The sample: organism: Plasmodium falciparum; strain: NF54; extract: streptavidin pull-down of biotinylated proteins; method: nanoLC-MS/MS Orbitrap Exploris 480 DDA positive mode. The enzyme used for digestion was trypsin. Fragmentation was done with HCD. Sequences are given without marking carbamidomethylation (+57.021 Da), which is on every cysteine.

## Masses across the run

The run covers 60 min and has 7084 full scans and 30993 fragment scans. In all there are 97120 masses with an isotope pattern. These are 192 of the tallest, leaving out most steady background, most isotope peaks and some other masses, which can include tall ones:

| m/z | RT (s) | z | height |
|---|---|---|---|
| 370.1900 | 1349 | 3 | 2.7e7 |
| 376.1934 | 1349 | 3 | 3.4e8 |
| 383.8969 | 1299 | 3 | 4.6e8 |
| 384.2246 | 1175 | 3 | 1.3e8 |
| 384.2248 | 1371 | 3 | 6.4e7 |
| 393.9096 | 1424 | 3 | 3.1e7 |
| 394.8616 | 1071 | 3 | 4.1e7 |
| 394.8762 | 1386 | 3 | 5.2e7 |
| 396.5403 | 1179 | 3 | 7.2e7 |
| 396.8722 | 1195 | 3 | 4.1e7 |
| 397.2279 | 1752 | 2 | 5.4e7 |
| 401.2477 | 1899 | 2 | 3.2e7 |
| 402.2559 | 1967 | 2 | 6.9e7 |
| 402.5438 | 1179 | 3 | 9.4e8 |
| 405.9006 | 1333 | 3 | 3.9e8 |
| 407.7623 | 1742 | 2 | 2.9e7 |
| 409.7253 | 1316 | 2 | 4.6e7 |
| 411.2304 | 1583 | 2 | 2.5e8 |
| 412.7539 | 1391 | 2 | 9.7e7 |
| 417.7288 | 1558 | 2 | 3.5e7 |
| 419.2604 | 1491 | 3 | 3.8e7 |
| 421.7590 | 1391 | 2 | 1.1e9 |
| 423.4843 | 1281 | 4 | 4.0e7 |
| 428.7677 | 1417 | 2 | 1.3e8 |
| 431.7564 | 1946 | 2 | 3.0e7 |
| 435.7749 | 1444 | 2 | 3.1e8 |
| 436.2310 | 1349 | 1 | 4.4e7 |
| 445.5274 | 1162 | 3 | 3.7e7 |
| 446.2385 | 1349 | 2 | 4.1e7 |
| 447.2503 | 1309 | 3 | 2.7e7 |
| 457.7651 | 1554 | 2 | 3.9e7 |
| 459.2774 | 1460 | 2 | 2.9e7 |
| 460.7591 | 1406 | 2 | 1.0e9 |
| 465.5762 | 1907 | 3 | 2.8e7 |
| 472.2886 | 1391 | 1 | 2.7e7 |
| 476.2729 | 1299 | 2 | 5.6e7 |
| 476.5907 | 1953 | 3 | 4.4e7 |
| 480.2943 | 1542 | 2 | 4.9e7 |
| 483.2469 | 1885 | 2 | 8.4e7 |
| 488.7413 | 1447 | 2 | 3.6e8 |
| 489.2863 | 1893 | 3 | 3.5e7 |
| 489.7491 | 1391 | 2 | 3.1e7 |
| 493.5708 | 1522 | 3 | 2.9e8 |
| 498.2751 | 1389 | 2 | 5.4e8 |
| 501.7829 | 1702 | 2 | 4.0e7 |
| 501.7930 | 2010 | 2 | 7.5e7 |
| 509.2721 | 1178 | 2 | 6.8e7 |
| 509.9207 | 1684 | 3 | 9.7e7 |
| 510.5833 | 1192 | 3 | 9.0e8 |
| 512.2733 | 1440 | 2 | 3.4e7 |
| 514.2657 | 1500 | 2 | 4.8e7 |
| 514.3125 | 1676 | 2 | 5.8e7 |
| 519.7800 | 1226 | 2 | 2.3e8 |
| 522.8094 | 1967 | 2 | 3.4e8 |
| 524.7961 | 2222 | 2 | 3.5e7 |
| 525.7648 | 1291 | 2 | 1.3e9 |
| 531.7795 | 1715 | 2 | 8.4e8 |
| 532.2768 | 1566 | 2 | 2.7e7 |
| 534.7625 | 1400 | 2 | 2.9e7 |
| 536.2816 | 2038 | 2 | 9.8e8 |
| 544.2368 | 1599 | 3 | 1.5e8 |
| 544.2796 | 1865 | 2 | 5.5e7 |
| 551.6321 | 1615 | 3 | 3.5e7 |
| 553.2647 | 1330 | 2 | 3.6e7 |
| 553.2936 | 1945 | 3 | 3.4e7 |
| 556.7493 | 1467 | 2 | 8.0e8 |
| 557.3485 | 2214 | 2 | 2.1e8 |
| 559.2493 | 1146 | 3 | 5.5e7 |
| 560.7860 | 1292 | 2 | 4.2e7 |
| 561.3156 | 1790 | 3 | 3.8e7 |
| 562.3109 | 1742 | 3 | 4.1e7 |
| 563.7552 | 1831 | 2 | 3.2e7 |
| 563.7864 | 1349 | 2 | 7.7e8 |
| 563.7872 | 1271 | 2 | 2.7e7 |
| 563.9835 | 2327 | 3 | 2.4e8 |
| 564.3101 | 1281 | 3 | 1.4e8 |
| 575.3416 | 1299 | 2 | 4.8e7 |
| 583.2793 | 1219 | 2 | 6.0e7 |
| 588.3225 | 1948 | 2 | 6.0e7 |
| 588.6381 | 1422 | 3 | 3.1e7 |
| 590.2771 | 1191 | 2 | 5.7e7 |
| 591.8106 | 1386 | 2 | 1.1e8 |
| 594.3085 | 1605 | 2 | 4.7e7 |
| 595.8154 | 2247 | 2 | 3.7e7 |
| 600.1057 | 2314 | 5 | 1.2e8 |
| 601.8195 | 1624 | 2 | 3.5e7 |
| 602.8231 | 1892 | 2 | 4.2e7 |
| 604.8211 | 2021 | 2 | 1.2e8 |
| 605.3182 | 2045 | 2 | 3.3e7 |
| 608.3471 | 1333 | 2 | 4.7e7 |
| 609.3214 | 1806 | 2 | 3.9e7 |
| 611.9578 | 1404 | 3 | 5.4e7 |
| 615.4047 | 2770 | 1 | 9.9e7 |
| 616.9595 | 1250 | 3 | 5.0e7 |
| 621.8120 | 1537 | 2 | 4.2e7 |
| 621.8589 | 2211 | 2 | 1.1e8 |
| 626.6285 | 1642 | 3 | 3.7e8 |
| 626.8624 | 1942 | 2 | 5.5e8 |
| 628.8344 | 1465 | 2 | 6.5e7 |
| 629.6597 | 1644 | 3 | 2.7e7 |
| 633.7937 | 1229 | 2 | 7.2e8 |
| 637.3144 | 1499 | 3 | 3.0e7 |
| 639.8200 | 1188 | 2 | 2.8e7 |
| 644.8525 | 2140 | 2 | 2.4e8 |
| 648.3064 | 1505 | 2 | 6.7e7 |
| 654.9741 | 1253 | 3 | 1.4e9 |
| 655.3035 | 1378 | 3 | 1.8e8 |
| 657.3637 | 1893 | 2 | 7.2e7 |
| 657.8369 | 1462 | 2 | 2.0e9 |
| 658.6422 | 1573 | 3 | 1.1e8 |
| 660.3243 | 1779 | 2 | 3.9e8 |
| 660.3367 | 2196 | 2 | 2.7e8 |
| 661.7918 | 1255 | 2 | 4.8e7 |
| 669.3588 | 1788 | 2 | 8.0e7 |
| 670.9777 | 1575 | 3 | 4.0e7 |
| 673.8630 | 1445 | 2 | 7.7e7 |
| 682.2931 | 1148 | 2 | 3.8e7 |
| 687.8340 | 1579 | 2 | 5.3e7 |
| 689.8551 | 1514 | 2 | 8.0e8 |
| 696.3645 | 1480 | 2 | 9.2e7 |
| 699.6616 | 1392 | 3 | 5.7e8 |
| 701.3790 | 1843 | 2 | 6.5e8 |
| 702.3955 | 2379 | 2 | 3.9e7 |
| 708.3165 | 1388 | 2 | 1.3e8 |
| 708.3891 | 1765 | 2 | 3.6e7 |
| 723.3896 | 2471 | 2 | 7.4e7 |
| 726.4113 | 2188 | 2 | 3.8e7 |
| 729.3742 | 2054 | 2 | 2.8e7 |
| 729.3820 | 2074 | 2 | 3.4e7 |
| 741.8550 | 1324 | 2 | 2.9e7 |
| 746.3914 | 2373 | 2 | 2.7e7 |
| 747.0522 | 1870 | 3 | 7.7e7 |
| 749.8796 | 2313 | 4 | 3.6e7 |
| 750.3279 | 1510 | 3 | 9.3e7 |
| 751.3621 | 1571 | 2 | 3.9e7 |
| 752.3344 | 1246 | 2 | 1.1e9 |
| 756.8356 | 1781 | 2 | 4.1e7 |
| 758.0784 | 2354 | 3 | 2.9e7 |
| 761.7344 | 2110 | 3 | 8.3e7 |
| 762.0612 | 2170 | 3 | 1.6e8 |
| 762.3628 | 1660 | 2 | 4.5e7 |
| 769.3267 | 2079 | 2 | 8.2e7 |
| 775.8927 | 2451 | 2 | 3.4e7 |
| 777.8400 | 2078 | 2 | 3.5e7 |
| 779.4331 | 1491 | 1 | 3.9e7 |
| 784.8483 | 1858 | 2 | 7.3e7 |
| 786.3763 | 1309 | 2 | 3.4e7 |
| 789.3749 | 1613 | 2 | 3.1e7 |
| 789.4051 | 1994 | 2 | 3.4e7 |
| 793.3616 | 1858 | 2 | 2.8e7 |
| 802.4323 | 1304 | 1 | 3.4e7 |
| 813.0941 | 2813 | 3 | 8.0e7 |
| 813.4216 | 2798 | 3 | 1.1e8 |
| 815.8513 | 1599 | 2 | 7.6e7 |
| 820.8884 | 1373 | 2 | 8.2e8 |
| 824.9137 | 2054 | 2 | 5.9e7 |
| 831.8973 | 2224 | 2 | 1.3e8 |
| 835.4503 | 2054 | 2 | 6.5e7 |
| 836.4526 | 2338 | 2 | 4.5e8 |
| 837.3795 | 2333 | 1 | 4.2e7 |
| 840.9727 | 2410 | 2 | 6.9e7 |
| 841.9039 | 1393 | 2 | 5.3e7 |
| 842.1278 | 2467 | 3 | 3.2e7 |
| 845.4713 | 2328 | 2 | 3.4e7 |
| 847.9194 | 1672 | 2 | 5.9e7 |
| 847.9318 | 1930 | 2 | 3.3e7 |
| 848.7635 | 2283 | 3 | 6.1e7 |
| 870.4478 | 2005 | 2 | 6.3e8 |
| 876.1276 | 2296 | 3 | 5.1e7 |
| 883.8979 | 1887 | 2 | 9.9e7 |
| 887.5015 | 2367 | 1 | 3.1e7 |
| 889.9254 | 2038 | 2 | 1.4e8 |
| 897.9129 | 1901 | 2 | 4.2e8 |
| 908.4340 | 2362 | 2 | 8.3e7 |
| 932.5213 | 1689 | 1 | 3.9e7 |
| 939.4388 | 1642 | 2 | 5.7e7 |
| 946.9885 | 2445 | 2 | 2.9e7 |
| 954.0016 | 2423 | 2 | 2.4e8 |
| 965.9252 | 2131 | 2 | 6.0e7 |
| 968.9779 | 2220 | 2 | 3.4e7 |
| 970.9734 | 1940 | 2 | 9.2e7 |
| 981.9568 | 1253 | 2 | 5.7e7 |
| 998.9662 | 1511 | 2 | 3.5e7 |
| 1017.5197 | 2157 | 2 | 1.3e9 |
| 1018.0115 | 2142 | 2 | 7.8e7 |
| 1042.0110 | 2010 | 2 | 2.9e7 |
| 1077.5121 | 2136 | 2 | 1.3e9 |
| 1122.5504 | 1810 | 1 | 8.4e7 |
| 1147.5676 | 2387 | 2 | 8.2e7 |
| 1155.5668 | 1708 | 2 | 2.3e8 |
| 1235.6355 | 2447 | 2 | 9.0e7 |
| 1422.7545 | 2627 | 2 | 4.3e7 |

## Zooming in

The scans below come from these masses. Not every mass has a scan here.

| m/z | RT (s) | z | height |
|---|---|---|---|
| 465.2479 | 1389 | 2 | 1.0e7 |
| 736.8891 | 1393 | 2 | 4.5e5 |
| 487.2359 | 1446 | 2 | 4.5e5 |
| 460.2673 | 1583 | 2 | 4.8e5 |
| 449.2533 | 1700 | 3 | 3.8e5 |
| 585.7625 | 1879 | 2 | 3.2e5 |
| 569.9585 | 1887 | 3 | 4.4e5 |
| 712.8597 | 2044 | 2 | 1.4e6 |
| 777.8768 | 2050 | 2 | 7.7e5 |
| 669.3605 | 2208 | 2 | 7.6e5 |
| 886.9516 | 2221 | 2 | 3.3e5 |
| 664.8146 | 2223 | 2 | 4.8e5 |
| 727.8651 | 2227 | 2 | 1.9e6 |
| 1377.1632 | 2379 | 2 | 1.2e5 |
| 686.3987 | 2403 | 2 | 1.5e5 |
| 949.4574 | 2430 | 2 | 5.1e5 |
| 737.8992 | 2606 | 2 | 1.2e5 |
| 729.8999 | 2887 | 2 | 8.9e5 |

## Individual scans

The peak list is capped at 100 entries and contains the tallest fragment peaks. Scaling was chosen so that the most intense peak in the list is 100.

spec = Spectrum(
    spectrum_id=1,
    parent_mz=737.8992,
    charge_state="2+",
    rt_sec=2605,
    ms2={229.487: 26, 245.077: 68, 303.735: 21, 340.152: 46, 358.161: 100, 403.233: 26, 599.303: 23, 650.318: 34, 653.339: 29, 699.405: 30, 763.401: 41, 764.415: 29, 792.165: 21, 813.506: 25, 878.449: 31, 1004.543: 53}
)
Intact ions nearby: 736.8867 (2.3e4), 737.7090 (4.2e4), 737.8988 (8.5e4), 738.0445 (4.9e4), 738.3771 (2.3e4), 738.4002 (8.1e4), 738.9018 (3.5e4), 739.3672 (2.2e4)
Peptide: EDLLQLLNEM[Oxidation]LK 0.99
Annotated peaks:
358.161,b3
245.077,b2
1004.543,y8
340.152,b3-H2O
763.401,y6
650.318,y5
699.405,y6-CH4SO
599.303,b5

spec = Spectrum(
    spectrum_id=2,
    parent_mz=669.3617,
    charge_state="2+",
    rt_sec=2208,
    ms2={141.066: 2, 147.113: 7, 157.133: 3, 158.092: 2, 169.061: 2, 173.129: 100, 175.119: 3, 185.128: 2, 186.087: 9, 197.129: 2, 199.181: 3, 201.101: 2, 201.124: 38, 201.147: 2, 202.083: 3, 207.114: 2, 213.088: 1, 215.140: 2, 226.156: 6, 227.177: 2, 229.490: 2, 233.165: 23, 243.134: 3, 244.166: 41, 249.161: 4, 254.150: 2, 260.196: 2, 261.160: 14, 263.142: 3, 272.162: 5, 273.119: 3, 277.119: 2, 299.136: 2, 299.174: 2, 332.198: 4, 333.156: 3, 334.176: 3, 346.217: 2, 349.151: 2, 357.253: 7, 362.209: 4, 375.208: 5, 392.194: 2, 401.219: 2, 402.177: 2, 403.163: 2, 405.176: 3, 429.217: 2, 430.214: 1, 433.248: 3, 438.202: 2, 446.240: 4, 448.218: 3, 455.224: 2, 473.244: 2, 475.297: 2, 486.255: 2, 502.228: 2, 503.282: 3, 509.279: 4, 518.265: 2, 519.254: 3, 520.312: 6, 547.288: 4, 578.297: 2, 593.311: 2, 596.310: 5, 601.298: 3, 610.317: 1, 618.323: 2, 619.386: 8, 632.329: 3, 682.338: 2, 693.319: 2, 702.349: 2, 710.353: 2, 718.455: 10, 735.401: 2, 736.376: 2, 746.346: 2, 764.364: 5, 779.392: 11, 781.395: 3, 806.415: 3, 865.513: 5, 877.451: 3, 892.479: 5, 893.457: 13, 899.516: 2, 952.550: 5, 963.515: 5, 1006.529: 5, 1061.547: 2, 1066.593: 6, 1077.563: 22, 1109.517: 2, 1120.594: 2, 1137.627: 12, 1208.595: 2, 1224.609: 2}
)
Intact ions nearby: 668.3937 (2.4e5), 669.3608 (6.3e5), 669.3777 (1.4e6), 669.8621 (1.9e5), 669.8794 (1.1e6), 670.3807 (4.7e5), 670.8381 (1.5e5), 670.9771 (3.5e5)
Peptide: IFNAIFEQIDK 0.99
Annotated peaks:
233.165,a2
1077.563,y9
261.160,b2
779.392,y6
147.113,y1
963.515,y8
892.479,y7
375.208,b3
446.240,b4
632.329,y5
503.282,y4
486.255,y4-NH3
429.217,b4-NH3
1224.609,y10

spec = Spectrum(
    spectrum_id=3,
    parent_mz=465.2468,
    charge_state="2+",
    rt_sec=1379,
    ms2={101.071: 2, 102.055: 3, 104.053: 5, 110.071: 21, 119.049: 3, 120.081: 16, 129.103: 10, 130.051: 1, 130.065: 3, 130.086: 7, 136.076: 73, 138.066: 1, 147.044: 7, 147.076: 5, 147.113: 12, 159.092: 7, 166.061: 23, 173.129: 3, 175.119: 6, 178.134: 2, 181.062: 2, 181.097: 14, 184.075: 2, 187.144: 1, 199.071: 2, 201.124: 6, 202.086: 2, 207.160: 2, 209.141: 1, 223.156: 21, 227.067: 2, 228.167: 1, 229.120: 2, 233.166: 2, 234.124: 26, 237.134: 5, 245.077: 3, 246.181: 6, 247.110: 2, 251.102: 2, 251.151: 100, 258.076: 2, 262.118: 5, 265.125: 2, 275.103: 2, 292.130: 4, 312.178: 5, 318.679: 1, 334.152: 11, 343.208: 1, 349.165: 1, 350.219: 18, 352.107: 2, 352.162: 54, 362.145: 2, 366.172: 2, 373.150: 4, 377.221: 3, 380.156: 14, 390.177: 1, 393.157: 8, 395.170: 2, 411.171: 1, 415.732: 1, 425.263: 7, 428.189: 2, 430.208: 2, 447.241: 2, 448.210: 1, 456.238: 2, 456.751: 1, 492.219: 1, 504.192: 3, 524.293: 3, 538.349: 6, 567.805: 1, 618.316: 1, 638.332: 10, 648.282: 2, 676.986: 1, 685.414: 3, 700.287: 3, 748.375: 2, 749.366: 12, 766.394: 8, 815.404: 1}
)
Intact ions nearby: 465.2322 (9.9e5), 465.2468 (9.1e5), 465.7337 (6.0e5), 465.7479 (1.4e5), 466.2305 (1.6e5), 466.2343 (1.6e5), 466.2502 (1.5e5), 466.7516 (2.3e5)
Peptide: EDFLIHR 0.90
Annotated peaks:
110.071,Imm-H
120.081,Imm-F
425.263,y3
175.119,y1
538.349,y4
312.178,y2
245.077,b2
685.414,y5
102.055,a1
227.067,b2-H2O
456.238,precursor-H2O++
343.208,y5++
618.316,b5

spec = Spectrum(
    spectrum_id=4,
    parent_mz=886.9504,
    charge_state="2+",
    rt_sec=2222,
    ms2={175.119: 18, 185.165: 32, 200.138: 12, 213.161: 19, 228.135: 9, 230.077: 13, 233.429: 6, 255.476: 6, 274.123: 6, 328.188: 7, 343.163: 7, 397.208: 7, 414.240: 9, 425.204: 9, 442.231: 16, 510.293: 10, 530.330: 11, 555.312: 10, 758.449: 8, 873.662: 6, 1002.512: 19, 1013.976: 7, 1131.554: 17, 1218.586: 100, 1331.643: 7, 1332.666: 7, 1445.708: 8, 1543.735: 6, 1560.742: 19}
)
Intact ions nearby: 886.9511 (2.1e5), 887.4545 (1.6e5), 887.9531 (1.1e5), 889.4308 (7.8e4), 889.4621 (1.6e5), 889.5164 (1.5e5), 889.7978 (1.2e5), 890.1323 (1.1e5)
Peptide: LVDNISEDEIDELIR 0.99
Annotated peaks:
1218.586,y10
185.165,a2
1560.742,y13
213.161,b2
1002.512,y8
175.119,y1
1131.554,y9
442.231,b4
230.077,internal DN
200.138,internal NI-CO
530.330,y4
555.312,b5
228.135,internal NI
425.204,b4-NH3
1445.708,y12
758.449,y6
328.188,b3
343.163,internal DNI

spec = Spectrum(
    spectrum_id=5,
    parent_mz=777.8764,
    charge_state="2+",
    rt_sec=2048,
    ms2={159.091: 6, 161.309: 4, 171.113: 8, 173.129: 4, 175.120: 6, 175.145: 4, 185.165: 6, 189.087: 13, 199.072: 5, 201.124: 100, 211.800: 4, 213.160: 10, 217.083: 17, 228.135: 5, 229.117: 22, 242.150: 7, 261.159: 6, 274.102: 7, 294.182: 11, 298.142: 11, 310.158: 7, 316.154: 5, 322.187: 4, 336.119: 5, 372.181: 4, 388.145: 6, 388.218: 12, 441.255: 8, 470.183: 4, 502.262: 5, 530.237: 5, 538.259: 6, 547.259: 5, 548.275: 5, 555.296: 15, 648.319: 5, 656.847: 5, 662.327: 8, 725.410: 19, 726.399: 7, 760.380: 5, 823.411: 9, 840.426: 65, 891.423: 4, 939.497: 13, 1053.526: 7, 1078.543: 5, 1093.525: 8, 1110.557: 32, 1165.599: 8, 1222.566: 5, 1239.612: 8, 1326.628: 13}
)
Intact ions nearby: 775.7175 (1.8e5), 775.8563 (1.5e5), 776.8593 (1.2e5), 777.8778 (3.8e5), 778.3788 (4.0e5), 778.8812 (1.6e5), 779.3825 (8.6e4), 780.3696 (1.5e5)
Peptide: DISEGNVN[Deamidated]GINFFK 0.98
Annotated peaks:
201.124,a2
840.426,y7
1110.557,y10
229.117,b2
725.410,y6
217.083,internal SE
555.296,y4
939.497,y8
1326.628,y12
189.087,internal SE-CO
294.182,y2
298.142,b3-H2O
823.411,y7-NH3
1239.612,y11
171.113,internal GI
441.255,y3
1093.525,y10-NH3
1053.526,y9
538.259,y4-NH3
388.145,internal SEGN
199.072,internal SE-H2O
1222.566,y11-NH3
547.259,y10-NH3++
316.154,b3
228.135,internal IN

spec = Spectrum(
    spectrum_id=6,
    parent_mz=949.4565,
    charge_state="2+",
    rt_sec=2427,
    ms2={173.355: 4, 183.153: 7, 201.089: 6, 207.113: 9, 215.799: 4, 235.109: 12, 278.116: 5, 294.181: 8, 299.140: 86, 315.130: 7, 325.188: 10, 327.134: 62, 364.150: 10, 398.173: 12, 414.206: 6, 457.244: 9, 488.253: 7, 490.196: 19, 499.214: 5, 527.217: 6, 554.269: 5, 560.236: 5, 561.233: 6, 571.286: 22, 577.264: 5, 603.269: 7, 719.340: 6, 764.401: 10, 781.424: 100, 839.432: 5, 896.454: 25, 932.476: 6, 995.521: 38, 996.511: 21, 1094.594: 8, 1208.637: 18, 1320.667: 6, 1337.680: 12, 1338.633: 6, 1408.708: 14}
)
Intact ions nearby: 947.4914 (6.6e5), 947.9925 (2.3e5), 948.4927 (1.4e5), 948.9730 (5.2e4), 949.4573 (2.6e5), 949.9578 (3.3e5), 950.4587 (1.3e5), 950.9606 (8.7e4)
Peptide: YYYAENVVDPLNYFK 0.99
Annotated peaks:
781.424,y6
299.140,a2
327.134,b2
995.521,y8
896.454,y7
571.286,y4
490.196,b3
1208.637,y10
1408.708,y12
1337.680,y11
398.173,internal YYA
235.109,internal YA
325.188,internal PLN
764.401,y6-NH3
364.150,internal YAE
457.244,y3
207.113,internal YA-CO
1094.594,y9
294.181,y2
488.253,internal PLNY
315.130,internal AEN
527.217,internal YYAE
1320.667,y11-NH3
561.233,b4
201.089,internal AE
554.269,y4-NH3
278.116,internal NY

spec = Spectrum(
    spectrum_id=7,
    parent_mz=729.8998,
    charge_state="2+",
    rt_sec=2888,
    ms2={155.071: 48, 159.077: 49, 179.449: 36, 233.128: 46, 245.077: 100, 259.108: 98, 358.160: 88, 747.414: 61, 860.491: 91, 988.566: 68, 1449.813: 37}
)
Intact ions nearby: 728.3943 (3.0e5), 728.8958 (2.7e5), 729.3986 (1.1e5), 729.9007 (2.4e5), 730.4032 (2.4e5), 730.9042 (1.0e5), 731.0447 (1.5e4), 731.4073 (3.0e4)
Against scan 1, this peptide measures about 16.00 Da lighter. The peaks in common include that scan's b2 and b3. Shifted by that mass: that scan's y6 to 747.414, y8 to 988.566.
Peptide: EDLLQLLNEMLK 0.90
Annotated peaks:
245.077,b2
860.491,y7
358.160,b3
988.566,y8
747.414,y6

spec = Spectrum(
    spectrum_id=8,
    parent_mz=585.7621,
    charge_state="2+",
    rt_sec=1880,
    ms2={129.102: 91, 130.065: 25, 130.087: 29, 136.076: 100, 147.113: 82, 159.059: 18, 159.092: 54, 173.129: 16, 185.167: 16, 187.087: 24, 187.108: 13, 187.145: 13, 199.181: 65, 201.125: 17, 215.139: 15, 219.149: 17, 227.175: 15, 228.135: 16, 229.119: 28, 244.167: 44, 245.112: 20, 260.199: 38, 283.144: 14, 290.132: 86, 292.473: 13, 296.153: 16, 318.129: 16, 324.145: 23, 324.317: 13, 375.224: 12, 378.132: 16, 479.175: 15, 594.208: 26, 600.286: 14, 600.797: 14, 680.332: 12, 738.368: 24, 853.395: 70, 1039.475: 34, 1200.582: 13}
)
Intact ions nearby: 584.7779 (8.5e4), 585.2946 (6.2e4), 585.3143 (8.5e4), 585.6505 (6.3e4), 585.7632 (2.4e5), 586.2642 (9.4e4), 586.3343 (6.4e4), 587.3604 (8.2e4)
Peptide: MWDTFDDIK 0.99
Annotated peaks:
129.102,y1-H2O
290.132,a2
147.113,y1
853.395,y7
159.092,Imm-W
260.199,y2
1039.475,y8
130.087,y1-NH3
738.368,y6
378.132,internal FDD
318.129,b2
479.175,internal DTFD
375.224,y3

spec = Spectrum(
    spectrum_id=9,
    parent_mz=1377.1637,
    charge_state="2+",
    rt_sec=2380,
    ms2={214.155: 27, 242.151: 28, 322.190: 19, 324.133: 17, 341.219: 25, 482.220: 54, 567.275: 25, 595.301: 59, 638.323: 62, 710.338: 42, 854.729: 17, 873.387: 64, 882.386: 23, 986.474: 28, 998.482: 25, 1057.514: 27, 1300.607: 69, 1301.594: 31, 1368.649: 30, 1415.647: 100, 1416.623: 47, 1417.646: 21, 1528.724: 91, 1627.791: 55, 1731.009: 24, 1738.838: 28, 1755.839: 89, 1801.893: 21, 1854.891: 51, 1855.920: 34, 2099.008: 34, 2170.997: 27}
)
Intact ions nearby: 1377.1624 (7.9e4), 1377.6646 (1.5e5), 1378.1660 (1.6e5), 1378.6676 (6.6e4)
Peptide: QLVENADEVQVIDNEALYDICFR 0.99
Annotated peaks:
1415.647,y11
1528.724,y12
1755.839,y14
1300.607,y10
873.387,y6
638.323,b6-NH3
595.301,y4
1627.791,y13
482.220,y3
1854.891,y15
710.338,y5
2099.008,y17
1368.649,precursor-NH3++
242.151,b2
1738.838,y14-NH3
986.474,y7
1057.514,y8
214.155,a2
341.219,b3
567.275,b5-NH3
998.482,b9
882.386,b8-NH3
322.190,y2

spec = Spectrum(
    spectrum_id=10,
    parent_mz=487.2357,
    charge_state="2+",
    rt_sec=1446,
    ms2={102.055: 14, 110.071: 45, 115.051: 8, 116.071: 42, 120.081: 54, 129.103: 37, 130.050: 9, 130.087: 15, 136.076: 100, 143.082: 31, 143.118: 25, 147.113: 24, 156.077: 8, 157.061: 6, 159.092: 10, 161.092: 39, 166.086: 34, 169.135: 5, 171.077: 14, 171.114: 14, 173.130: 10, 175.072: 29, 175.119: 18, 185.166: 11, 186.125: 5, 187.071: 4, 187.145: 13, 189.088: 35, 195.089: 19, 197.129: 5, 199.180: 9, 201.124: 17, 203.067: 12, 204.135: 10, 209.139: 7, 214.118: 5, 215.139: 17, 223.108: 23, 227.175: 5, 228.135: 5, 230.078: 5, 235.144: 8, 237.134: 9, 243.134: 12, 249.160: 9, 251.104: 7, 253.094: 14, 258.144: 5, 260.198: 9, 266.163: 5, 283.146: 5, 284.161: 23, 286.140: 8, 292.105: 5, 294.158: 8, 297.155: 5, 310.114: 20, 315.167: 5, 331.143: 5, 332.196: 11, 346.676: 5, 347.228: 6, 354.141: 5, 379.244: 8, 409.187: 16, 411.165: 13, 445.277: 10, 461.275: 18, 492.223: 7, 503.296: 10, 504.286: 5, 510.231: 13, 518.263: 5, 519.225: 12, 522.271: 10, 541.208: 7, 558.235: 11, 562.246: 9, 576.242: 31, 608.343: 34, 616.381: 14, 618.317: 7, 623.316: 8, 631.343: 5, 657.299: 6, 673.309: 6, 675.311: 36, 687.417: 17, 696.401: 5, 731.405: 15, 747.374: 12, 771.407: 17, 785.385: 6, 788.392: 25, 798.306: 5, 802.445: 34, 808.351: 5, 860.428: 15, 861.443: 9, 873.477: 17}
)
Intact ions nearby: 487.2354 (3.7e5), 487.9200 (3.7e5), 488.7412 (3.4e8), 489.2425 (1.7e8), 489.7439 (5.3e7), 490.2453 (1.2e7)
Peptide: DSYFNSIK 0.99
Annotated peaks:
136.076,Imm-Y
120.081,Imm-F
129.103,y1-H2O
608.343,y5
175.072,a2
147.113,y1
461.275,y4
771.407,y6
130.087,y1-NH3
203.067,b2
260.198,y2
347.228,y3
315.167,internal NSI
297.155,internal NSI-H2O

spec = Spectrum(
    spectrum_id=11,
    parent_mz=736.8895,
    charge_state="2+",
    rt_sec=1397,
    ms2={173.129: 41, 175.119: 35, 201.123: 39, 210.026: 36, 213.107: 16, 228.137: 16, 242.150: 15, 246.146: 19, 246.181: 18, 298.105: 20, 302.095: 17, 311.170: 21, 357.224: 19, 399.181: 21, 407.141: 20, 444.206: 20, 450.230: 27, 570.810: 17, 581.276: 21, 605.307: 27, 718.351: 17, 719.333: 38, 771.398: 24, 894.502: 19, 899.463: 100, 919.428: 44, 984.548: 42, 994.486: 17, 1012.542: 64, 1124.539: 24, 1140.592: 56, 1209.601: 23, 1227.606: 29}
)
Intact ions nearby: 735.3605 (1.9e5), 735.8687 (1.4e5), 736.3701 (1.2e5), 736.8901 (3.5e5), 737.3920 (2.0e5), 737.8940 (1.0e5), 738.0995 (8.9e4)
Peptide: SLRPTSEQLQSLN 0.99
Annotated peaks:
899.463,b8
1012.542,b9
1140.592,b10
984.548,a9
173.129,a2
201.123,b2
450.230,b8++
605.307,b11-H2O++
771.398,b7
1209.601,b11-H2O
444.206,y4-NH3
246.146,y2
357.224,b3
570.810,b10++
242.150,internal QL

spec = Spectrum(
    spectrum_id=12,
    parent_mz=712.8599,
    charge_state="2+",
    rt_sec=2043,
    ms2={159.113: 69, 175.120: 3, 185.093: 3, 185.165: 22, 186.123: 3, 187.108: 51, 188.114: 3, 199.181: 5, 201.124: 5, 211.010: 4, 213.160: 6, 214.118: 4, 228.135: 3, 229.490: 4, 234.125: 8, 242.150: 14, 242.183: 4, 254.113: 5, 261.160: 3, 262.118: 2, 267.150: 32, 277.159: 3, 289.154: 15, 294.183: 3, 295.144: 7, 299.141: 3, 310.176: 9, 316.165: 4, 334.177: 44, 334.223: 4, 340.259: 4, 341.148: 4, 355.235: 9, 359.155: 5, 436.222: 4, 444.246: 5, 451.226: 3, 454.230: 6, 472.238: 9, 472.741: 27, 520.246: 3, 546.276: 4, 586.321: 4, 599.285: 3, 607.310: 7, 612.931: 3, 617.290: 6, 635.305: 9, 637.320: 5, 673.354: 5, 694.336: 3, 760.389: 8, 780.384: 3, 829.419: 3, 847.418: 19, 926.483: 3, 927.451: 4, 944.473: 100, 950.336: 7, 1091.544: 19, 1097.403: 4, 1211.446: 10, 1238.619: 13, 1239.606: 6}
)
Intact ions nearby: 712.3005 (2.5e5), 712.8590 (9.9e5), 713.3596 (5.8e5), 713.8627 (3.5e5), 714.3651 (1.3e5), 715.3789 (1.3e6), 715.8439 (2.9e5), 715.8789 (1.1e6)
Peptide: SVFFPSSSLYYK 0.99
Annotated peaks:
944.473,y8
159.113,a2
187.108,b2
334.177,b3
267.150,internal FF-CO
472.741,y8++
1091.544,y9
847.418,y7
1238.619,y10
635.305,internal PSSSLY
472.238,internal PSSSL
310.176,y2
760.389,y6
295.144,internal FF
201.124,internal SL
359.155,internal PSSS
673.354,y5
927.451,y8-NH3
316.165,b3-H2O
586.321,y4
546.276,y9++
829.419,y7-H2O
185.093,internal PS
188.114,b2 isotope

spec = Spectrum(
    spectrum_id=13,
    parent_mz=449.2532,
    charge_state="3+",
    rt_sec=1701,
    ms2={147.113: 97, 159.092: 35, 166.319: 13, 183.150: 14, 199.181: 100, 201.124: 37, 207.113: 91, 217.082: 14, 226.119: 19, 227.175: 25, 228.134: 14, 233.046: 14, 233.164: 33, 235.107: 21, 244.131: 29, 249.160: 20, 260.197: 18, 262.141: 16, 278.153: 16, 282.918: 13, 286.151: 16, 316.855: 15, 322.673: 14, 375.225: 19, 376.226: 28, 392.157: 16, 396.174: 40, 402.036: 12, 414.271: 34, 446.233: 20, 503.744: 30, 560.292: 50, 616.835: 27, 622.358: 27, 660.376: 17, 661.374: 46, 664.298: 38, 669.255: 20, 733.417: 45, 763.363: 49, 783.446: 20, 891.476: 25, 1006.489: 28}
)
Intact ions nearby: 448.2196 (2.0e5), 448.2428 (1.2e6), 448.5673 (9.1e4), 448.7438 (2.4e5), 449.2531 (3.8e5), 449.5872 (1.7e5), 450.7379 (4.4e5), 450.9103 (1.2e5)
Peptide: LLLDKVEEQMK 0.99
Annotated peaks:
199.181,a2
147.113,y1
560.292,y9++
763.363,y6
664.298,y5
503.744,y8++
1006.489,y8
616.835,y10++
227.175,b2
891.476,y7
446.233,y7++
278.153,y2

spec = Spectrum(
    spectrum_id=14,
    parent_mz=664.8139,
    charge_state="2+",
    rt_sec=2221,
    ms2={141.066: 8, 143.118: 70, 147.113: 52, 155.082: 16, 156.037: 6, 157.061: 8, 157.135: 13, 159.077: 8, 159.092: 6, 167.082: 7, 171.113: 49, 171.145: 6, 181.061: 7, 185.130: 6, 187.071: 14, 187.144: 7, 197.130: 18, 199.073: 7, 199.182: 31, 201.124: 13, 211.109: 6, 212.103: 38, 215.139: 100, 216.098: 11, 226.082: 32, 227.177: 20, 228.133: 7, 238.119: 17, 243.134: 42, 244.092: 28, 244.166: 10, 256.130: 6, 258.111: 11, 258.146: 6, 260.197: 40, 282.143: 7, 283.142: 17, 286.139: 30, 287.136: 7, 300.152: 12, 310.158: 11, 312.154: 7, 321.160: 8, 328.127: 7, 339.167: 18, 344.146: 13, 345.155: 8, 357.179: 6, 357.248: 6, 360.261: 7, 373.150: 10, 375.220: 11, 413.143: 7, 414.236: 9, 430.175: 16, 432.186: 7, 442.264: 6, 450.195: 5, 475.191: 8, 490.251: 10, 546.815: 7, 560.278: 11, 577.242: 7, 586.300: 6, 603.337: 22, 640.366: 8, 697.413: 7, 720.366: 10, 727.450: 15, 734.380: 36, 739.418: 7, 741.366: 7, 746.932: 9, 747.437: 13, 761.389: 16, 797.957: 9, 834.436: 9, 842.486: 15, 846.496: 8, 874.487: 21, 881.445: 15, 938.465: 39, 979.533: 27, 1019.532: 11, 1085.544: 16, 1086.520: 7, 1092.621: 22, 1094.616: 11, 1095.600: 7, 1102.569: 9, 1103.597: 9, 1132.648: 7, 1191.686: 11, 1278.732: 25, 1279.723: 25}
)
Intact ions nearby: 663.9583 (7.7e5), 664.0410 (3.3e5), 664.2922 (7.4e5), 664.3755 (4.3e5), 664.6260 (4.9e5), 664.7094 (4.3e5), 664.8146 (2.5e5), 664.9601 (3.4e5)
Peptide: ENFGFMLDDIK 0.99
Annotated peaks:
147.113,y1
260.197,y2
938.465,y8
734.380,y6
226.082,b2-H2O
244.092,b2
603.337,y5
430.175,b4-H2O
1085.544,y9
881.445,y7
344.146,internal LDD
216.098,a2
375.220,y3
490.251,y4
373.150,b3-H2O
577.242,b5-H2O

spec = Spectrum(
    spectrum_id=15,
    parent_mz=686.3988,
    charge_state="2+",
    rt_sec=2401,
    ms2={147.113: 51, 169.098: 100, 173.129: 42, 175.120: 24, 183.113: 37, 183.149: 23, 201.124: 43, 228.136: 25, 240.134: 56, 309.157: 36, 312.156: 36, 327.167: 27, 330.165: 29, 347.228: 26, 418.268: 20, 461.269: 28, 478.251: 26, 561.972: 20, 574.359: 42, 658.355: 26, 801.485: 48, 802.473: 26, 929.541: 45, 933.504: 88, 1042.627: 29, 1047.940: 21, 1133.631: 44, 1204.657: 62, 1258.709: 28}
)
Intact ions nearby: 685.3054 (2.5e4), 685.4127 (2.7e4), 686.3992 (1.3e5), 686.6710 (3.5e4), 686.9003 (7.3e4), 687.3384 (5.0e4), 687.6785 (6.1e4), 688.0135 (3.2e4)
Peptide: ISELQNIINSLK 0.99
Annotated peaks:
147.113,y1
801.485,y7
929.541,y8
201.124,b2
173.129,a2
574.359,y5
183.113,b2-H2O
312.156,b3-H2O
330.165,b3
1042.627,y9
1258.709,y11
461.269,y4
347.228,y3
228.136,internal NI

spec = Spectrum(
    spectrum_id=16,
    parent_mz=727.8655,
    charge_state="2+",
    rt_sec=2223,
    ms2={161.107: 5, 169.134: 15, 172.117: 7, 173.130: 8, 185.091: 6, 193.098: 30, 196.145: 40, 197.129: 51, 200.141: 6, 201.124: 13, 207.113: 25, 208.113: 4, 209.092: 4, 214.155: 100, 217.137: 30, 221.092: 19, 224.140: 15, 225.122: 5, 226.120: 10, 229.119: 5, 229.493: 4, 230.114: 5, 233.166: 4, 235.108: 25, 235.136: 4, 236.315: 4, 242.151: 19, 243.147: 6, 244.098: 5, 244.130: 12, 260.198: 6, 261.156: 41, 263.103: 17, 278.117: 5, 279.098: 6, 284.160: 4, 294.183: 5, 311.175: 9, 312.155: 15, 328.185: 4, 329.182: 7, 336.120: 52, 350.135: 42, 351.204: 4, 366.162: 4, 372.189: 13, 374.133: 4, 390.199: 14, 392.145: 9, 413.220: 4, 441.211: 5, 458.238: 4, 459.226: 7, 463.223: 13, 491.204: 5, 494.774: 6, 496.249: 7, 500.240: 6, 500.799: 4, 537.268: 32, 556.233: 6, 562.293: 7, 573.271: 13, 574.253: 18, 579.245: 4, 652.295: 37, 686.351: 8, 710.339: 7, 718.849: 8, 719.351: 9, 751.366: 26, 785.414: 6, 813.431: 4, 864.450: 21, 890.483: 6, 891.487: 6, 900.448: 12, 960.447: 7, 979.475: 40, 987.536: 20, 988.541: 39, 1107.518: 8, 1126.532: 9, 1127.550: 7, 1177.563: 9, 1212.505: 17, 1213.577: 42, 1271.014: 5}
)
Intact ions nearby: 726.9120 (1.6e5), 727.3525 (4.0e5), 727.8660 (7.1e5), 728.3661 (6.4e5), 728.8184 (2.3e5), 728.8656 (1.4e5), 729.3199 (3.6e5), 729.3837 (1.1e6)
Peptide: QISFDLVDFENK 0.99
Annotated peaks:
214.155,a2
1213.577,y10
350.135,internal SFD
261.156,y2
979.475,y8
652.295,y5
537.268,y4
751.366,y6
235.108,internal SF
207.113,internal SF-CO
864.450,y7
242.151,b2
574.253,b5-NH3
263.103,internal FD
312.155,b3-NH3
224.140,b2-H2O
390.199,y3
463.223,internal ISFD
372.189,y3-H2O
573.271,b5-H2O
201.124,internal IS
244.130,y2-NH3
900.448,b8-H2O
311.175,b3-H2O
719.351,precursor-NH3++
392.145,internal DFE
173.130,internal IS-CO
686.351,b6-H2O
329.182,b3
459.226,b4-NH3
785.414,b7-H2O
243.147,y2-H2O
225.122,b2-NH3
229.119,internal DL
458.238,b4-H2O
328.185,internal DLV
374.133,internal DFE-H2O

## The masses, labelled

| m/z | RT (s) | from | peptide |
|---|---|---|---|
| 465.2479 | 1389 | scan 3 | EDFLIHR |
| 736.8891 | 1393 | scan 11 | SLRPTSEQLQSLN |
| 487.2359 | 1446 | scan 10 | DSYFNSIK |
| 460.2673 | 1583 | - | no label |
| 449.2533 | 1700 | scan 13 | LLLDKVEEQMK |
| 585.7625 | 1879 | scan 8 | MWDTFDDIK |
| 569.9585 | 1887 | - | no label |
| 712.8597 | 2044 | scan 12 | SVFFPSSSLYYK |
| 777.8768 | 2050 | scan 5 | DISEGNVN[Deamidated]GINFFK |
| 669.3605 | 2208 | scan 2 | IFNAIFEQIDK |
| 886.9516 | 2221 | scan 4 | LVDNISEDEIDELIR |
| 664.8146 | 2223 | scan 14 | ENFGFMLDDIK |
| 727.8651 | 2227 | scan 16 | QISFDLVDFENK |
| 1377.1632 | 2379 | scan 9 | QLVENADEVQVIDNEALYDICFR |
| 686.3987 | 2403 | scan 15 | ISELQNIINSLK |
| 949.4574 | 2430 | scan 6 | YYYAENVVDPLNYFK |
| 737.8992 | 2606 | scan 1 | EDLLQLLNEM[Oxidation]LK |
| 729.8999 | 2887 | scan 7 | EDLLQLLNEMLK |